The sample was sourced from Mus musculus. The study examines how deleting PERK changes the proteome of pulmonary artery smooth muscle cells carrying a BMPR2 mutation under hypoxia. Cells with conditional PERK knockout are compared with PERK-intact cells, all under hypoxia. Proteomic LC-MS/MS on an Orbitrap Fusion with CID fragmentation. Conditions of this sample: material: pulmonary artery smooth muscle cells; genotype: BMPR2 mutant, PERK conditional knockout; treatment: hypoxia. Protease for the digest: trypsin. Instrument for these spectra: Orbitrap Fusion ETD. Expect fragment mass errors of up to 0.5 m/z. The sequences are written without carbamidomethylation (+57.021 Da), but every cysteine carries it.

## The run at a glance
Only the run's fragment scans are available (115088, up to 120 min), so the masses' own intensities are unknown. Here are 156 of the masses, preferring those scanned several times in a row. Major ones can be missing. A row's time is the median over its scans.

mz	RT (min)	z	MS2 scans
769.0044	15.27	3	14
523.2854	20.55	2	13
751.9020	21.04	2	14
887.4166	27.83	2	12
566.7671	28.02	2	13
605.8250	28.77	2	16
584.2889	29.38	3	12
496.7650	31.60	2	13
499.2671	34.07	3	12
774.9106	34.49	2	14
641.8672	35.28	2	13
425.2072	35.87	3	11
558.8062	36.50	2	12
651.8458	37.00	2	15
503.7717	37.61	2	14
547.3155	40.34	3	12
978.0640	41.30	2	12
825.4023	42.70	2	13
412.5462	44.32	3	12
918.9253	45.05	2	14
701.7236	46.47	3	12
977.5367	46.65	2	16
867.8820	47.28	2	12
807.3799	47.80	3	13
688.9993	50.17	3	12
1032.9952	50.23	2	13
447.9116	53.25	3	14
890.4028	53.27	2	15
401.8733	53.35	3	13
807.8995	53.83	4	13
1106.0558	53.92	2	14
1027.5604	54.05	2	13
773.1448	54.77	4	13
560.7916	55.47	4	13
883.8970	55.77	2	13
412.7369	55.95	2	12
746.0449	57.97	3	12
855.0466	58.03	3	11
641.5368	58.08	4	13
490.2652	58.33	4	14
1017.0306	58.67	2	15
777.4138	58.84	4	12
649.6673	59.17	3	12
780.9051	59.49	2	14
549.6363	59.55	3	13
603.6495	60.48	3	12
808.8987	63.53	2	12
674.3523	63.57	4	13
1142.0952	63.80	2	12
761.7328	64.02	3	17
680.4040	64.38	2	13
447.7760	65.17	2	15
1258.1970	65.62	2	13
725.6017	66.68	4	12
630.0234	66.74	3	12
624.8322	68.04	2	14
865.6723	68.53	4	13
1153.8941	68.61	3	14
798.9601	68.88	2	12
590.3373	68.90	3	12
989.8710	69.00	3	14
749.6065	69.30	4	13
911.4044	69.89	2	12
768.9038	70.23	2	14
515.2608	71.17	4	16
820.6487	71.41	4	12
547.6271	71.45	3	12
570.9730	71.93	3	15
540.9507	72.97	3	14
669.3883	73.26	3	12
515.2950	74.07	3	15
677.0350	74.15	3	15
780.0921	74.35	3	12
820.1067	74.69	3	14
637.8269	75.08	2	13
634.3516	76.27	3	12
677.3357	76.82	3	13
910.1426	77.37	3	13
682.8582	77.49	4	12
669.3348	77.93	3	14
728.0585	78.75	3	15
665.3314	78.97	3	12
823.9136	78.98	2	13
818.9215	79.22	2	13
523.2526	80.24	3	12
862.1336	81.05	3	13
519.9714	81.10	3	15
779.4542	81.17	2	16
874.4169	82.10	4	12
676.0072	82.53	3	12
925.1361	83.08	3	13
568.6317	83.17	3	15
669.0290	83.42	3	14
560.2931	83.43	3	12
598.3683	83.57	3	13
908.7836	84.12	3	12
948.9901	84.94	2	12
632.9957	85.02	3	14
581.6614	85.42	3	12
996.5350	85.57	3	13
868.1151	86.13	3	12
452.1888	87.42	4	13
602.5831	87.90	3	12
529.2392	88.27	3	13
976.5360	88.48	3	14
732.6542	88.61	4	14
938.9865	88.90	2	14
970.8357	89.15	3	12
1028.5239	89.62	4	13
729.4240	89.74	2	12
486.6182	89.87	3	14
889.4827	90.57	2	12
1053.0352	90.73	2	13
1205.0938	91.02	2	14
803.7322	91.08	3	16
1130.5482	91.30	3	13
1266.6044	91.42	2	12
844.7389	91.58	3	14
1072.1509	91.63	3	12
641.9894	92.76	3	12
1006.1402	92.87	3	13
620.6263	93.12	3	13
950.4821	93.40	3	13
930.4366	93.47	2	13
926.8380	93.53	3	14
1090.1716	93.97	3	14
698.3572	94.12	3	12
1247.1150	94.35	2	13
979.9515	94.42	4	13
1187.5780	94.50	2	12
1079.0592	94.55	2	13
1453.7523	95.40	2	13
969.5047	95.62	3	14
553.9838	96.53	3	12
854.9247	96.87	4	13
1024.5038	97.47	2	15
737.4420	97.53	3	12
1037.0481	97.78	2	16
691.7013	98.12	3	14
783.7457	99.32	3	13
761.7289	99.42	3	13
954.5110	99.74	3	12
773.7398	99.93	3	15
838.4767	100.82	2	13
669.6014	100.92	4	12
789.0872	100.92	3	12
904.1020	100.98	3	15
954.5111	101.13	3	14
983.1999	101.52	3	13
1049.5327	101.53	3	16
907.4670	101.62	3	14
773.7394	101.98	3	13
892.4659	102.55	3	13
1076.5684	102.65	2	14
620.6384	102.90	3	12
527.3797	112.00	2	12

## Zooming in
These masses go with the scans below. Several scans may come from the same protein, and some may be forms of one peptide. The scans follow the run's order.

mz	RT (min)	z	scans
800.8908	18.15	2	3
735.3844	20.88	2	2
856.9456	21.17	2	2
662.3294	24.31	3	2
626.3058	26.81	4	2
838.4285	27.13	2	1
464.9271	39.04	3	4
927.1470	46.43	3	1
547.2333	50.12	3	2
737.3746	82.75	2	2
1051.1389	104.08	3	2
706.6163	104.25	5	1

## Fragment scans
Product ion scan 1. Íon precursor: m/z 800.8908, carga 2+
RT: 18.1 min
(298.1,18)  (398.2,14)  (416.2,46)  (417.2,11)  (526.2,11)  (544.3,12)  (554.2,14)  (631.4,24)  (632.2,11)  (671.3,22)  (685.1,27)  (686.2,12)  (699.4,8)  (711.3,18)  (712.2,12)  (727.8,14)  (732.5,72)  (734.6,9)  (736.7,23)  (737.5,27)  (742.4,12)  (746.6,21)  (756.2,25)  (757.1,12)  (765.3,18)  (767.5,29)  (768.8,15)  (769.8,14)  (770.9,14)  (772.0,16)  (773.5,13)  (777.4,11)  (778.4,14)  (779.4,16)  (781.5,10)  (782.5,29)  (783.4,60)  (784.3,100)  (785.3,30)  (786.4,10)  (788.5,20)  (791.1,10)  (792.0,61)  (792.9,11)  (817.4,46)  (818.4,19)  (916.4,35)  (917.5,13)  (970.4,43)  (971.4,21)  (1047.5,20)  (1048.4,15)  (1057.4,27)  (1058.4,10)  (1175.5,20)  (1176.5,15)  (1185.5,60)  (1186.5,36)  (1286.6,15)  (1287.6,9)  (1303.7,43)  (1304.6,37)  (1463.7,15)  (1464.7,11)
Proposed peptide: HCQQMVWSKPTAK - 0.99
Matched peaks: b6 (784.3) | y12++ (732.5) | prec-H2O++ (792.0) | b9 (1185.5) | y7 (817.4) | y4 (416.2) | b7 (970.4) | y11 (1303.7) | y11 iso1 (1304.6) | b9 iso1 (1186.5) | y8 (916.4) | b6 iso1 (785.3) | b8 (1057.4) | b5 (685.1) | y6 (631.4) | b7 iso1 (971.4) | y9 (1047.5) | y10 (1175.5) | y7 iso1 (818.4) | b2 (298.1) | y9 iso1 (1048.4) | y10 iso1 (1176.5) | y11-NH3 (1286.6) | y12 (1463.7) | a3 or y4-H2O (398.2) | b12++ (727.8) | b4 (554.2) | y8 iso1 (917.5) | y5 (544.3) | b5 iso1 (686.2) | y6 iso1 (632.2) | y4 iso1 (417.2) | a4 (526.2) | y12 iso1 (1464.7) | b8 iso1 (1058.4) | y11-NH3 iso1 (1287.6)

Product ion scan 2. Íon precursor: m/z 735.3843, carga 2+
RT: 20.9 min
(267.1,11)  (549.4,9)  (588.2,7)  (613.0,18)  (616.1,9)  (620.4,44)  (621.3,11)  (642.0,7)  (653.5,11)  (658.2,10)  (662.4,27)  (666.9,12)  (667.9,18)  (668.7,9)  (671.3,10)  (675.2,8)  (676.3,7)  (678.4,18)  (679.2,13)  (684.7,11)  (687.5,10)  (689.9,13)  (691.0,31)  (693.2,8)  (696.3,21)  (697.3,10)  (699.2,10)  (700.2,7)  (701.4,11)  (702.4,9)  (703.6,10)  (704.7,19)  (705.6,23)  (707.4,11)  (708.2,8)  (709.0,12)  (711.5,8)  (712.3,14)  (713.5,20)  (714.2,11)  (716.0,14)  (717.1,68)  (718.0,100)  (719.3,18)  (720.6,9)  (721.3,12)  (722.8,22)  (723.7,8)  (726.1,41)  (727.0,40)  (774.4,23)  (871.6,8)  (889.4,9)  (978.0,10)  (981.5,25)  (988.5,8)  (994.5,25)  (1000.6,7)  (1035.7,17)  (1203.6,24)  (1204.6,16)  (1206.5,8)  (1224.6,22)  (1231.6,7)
Proposed peptide: HESQVDSVVKDVK - 0.99
Matched peaks: prec-H2O++ (726.1) | b9 (981.5) | y11 (1203.6) | y7 (774.4) | b11 (1224.6) | b6 (696.3) | y11 iso1 (1204.6) | y12++ (666.9) | b2 (267.1) | y6 (687.5) | b6 iso1 (697.3) | y8 (889.4) | b11-H2O (1206.5) | y8-H2O (871.6) | y9 (988.5) | y5 (588.2)

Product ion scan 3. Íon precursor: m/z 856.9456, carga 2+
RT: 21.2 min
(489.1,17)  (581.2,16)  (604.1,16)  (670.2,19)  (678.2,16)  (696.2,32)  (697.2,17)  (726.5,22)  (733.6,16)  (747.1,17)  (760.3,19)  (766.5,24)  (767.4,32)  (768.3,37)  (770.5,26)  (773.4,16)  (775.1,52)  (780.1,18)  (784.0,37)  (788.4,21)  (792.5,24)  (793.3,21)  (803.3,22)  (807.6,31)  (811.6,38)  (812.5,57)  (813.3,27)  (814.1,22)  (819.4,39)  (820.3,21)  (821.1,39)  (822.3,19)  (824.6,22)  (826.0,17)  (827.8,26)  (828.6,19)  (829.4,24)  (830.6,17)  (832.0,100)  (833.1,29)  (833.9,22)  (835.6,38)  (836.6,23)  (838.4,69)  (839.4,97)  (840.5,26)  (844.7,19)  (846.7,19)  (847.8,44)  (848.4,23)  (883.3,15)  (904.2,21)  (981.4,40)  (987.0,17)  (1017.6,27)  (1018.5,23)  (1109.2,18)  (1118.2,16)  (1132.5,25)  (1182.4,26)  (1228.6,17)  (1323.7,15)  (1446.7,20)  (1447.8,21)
Relative to scan 2, this peptide measures about 243.12 Da heavier. The peaks in common include scan 2's b6 and b9. Moved by the same mass, divided by the ion's charge: that scan's y7 to 1017.6 (y9 here), y8 to 1132.5 (y10 here), y11 to 1446.7 (y13 here), y12++ to 788.4 (y14++ here).
Proposed peptide: HESQVDSVVKDVKDK - 0.99
Matched peaks: prec-H2O++ (847.8) | b9 (981.4) | b14++ (784.0) | b6 (696.2) | y9 (1017.6) | y10 (1132.5) | y14++ (788.4) | y13 iso1 (1447.8) | y13 (1446.7) | b6 iso1 (697.2) | y4 (489.1) | b6-H2O (678.2) | y5 (604.1) | b5 (581.2) | b12 (1323.7)

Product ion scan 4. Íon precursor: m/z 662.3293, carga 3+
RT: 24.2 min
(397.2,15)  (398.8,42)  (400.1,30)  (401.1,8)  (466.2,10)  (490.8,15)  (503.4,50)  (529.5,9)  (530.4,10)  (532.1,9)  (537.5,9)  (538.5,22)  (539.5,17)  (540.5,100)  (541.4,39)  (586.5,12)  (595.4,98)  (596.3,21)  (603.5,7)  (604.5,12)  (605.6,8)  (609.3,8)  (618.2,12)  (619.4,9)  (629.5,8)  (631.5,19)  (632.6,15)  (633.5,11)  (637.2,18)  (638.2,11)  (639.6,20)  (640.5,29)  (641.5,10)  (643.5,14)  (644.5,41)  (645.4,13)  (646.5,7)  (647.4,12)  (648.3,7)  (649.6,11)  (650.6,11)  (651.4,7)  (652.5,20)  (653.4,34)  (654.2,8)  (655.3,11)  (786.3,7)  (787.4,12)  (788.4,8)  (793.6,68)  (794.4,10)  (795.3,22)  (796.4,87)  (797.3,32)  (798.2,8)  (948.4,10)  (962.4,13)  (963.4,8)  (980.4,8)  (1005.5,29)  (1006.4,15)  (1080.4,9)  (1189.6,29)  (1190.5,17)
Proposed peptide: KRDPPSDPSPLEAEYQR - 0.99
Matched peaks: y10++ (595.4) | b7 (796.4) | y14++ (793.6) | y8++ (503.4) | b7++ (398.8) | b7 iso1 (797.3) | b3 (400.1) | y10 (1189.6) | y8 (1005.5) | y6 (795.3) | y8 iso1 (1006.4) | b9++ (490.8) | b9-H2O (962.4) | b10-H2O++ (530.4) | y3 (466.2) | b9-H2O iso1 (963.4) | b3 iso1 (401.1) | b9 (980.4)

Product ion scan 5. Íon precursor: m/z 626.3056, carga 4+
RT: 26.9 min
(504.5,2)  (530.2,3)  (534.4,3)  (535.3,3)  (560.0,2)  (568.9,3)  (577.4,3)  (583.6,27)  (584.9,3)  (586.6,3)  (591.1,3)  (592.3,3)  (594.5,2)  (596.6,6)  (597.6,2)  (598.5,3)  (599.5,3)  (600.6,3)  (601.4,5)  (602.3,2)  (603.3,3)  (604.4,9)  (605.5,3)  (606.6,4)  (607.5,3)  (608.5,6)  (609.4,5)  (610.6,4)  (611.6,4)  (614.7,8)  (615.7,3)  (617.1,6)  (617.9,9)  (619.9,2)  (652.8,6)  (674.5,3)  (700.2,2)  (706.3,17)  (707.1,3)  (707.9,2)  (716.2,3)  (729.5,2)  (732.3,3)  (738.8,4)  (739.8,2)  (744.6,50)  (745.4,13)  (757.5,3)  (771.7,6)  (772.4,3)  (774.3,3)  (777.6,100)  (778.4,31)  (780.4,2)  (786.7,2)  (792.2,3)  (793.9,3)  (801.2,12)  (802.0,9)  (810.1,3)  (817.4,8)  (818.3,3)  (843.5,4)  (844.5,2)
Proposed peptide: TAVDCGAVKHCQQMVWSKPTAK - 0.80
Matched peaks: y20+++ (777.6) | y19+++ (744.6) | y18+++ (706.3) | y13++ or y21+++ (801.2) | b8 (774.3)

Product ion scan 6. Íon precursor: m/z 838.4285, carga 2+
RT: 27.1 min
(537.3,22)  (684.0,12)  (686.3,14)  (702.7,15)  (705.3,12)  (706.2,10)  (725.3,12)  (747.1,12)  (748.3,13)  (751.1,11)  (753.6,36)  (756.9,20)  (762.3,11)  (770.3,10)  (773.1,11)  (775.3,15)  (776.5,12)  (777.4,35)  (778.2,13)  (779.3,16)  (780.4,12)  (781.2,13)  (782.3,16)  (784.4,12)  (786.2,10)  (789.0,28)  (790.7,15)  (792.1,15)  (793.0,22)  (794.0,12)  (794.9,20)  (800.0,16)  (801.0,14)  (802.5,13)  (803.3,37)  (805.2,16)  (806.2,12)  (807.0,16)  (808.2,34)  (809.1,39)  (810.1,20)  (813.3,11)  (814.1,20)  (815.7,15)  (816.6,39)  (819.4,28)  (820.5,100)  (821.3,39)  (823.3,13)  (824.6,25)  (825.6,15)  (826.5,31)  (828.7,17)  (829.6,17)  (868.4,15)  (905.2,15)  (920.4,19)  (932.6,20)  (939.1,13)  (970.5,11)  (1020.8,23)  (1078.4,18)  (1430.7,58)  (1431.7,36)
Proposed peptide: ALRQEFAASQAAADAR - 0.90
Matched peaks: b14 (1430.7) | b7 (816.6) | y15++ (803.3) | b14 iso1 (1431.7) | y11 (1078.4)

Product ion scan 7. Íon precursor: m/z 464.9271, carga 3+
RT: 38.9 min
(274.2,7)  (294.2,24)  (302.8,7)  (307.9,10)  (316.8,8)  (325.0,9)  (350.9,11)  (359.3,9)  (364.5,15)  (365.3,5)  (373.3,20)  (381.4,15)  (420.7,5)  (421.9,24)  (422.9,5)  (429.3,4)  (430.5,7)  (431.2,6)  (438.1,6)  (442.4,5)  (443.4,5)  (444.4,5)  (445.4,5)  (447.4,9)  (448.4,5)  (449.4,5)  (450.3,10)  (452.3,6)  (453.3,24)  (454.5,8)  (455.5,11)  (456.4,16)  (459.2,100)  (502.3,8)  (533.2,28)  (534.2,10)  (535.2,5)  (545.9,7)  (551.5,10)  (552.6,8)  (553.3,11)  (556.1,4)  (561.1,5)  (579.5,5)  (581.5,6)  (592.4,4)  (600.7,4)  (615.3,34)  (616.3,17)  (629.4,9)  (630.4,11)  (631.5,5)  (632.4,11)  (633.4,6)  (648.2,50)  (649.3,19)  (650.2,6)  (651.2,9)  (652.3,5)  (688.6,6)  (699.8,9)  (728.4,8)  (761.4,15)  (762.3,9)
Proposed peptide: SVYPVAGAPTFKR - 0.95
Matched peaks: prec-H2O+++ (459.2) | y5 (648.2) | y4-H2O (533.2) | b9++ (421.9) | b8++ (373.3) | y5 iso1 (649.3) | y5-H2O (630.4) | y4-H2O iso1 (534.2) | y4 (551.5) | y3 (450.3) | y5++ (325.0) | b4 (447.4) | b4-H2O (429.3)

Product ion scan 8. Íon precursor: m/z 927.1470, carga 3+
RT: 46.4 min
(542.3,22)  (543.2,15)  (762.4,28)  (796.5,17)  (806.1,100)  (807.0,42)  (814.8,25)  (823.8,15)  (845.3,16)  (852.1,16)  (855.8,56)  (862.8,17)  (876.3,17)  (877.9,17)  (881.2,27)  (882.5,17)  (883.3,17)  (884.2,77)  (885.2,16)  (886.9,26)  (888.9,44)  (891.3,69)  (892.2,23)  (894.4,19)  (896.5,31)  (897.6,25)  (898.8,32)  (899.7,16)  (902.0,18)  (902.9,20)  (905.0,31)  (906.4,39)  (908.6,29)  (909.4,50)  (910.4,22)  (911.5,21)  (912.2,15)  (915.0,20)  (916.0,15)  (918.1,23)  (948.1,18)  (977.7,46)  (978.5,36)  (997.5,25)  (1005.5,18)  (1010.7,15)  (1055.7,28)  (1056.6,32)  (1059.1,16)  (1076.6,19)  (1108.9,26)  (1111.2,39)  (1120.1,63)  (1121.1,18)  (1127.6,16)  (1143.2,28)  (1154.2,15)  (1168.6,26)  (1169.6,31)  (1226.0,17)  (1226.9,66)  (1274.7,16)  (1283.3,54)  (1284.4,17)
Proposed peptide: NVINVQTDLGIPETPKPSCGDPAARK isolated at M+2 - 0.45; else NVINVQ[+0.9840]TDLGIPETPKPSCGDPAARK isolated at M+1 - 0.25
The extra dalton could be deamidation or an isotope peak.
Matched peaks, assuming the first: y15++ (806.1) | y17++ (891.3) | y24+++ (855.8) | b17++ (909.4) | y25+++ (888.9) | y20++ (1055.7) | y11-H2O (1168.6) | b9 (997.5) | y5 (542.3) | y19++ (1005.5) | b15++ (796.5) | y16++ (862.8) | y23++ (1226.0)

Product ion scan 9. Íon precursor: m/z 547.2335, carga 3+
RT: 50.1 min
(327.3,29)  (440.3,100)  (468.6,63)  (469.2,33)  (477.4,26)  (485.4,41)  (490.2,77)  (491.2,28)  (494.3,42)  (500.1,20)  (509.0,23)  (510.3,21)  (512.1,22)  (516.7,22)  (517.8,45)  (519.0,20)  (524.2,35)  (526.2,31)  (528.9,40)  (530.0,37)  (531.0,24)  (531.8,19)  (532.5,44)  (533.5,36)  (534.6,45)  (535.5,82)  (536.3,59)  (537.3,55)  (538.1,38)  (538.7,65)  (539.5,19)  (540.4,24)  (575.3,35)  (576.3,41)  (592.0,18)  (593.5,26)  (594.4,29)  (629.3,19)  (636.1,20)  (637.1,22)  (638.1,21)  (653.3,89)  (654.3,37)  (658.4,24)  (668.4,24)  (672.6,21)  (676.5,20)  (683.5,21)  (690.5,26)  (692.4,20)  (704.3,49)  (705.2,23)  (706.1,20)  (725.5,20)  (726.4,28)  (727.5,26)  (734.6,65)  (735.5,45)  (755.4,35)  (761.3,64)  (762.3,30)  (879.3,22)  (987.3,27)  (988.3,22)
Proposed peptide: WMEQEGPEYWER - 0.99
Matched peaks: y6++ (440.3) | y4 (653.3) | y3 (490.2) | b6 (761.3) | y7++ (468.6) | b5 (704.3) | b8++ (494.3) | b8-H2O++ (485.4) | y4 iso1 (654.3) | b4 (575.3) | b6 iso1 (762.3) | y4++ (327.3) | y3 iso1 (491.2) | b8 (987.3) | b5 iso1 (705.2) | y6 (879.3)

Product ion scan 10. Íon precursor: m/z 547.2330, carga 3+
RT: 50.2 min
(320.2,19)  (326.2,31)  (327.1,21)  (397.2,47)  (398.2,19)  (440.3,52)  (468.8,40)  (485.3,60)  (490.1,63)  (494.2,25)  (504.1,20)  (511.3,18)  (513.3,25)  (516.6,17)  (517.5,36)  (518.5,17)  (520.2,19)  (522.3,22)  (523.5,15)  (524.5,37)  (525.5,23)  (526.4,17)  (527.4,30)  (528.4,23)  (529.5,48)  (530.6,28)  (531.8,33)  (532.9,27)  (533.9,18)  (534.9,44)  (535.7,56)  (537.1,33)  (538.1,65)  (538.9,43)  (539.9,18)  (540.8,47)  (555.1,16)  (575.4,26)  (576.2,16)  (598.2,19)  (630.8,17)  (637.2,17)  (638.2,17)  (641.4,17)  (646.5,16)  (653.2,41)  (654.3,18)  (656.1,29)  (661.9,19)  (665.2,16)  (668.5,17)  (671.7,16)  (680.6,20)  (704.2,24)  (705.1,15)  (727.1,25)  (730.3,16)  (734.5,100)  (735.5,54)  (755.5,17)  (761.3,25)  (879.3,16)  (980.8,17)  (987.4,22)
The same precursor as scan 9 and at about the same time. Recurring here: that scan's b6, b8, b8++, y3, y4, y6, y6++ and y7++.
Proposed peptide: WMEQEGPEYWER - 0.99
Matched peaks: y3 (490.1) | b8-H2O++ (485.3) | y6++ (440.3) | y4 (653.2) | y7++ (468.8) | b8++ (494.2) | b6 (761.3) | b5 (704.2) | b8 (987.4) | y10++ (661.9) | y4 iso1 (654.3) | y6 (879.3)

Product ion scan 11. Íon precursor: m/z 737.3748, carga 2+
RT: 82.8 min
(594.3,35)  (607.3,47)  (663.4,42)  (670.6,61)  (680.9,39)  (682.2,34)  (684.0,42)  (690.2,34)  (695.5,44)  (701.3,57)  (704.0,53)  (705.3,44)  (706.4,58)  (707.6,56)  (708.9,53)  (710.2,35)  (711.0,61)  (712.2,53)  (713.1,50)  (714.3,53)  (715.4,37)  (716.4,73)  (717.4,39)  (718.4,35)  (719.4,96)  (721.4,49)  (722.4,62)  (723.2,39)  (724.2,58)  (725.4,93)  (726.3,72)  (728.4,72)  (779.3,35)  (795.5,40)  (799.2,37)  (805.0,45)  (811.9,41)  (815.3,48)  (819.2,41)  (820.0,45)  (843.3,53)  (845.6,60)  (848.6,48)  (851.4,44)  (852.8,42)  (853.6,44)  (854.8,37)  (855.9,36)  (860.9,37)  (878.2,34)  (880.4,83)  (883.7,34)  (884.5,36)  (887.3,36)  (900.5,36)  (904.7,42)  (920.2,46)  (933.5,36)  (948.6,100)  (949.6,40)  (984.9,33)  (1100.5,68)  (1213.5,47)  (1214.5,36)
Proposed peptide: no reliable match

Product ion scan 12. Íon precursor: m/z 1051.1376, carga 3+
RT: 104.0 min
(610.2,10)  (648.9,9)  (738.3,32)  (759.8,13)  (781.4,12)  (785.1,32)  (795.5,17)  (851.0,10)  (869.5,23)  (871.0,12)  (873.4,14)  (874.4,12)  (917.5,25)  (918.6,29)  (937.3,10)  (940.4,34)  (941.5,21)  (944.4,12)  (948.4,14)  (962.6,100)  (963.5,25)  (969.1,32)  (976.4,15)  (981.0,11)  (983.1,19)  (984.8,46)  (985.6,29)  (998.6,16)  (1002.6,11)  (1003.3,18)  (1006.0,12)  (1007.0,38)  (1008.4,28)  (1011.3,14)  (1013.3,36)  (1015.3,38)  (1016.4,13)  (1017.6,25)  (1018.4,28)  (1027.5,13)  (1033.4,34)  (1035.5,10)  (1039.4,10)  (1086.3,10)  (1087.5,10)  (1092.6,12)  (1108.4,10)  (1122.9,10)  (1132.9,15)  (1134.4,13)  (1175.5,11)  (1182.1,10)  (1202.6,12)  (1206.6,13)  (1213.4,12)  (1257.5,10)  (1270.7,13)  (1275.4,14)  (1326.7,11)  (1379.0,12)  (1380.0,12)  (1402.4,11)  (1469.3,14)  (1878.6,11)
Proposed peptide: NN[+0.9840]PEYSSFFGVMGASSAMVFSAMGAAYGTAK - 0.20; else N[+0.9840]NPEYSSFFGVMGASSAMVFSAMGAAYGTAK - 0.20; else NNPEYSSFFGVMGASSAMVFSAMGAAYGTAK isolated at M+1 - 0.10
Matched peaks, assuming the first: y22++ (1033.4) | y10 or b8 (940.4) | y8 (738.3) | y9 (869.5) | b15++ (795.5) | y11 (1027.5) | b18 (1878.6) | y6 (610.2)

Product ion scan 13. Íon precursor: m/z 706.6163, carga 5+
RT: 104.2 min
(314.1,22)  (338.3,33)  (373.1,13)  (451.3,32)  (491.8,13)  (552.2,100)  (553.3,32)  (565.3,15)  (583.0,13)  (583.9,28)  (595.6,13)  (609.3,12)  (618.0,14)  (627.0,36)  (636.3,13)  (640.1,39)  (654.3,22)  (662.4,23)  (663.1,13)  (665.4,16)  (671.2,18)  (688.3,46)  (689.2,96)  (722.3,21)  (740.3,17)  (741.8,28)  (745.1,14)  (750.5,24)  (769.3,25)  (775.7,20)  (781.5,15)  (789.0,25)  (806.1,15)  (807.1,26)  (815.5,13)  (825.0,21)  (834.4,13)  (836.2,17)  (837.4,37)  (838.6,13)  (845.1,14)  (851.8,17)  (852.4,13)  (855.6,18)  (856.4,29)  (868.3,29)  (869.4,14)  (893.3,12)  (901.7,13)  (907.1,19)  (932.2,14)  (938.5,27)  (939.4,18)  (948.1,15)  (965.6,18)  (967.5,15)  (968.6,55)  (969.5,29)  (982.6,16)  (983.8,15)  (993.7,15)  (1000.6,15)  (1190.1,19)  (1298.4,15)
Proposed peptide: SIIPVVMAGIIAIYGLVVAVLIANSLTDGITLYR - 0.90
Matched peaks: y4 (552.2) | b13++ (640.1) | y7 (837.4) | y11++ (627.0) | y2 (338.3) | y3 (451.3) | y4 iso1 (553.3) | b9 (868.3) | y8 (938.5) | y12++ (662.4) | b3 (314.1) | y15++ (825.0) | y6 (722.3) | y8 iso1 (939.4) | b7 (740.3) | y5 (665.4) | b19-H2O++ (932.2) | b9 iso1 (869.4) | b6 (609.3)

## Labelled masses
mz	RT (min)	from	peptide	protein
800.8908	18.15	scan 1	HCQQMVWSKPTAK	Psap
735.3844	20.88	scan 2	HESQVDSVVKDVK	Reep5
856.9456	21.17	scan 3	HESQVDSVVKDVKDK	Reep5
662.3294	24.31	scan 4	KRDPPSDPSPLEAEYQR	Ptprc
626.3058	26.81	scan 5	TAVDCGAVKHCQQMVWSKPTAK (uncertain)	Psap, if the peptide is right
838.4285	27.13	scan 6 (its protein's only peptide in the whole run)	ALRQEFAASQAAADAR	Pam16 (rests on one peptide)
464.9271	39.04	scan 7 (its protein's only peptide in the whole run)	SVYPVAGAPTFKR	Sema3d (rests on one peptide)
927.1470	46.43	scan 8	NVINVQTDLGIPETPKPSCGDPAARK isolated at M+2 (only a guess)	Ptprc, if the peptide is right
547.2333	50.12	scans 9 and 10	WMEQEGPEYWER	H2-D1 (or a close relative)
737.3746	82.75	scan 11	unknown	-
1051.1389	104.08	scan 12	NN[+0.9840]PEYSSFFGVMGASSAMVFSAMGAAYGTAK (only a guess)	Atp6v0c, if the peptide is right
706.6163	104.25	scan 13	SIIPVVMAGIIAIYGLVVAVLIANSLTDGITLYR	Atp6v0c

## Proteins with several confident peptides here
- Scans 2 and 3: 2 peptides of Receptor expression-enhancing protein (Reep5, G3X8R0). These scans cover residues 148-162 of its 189 residues.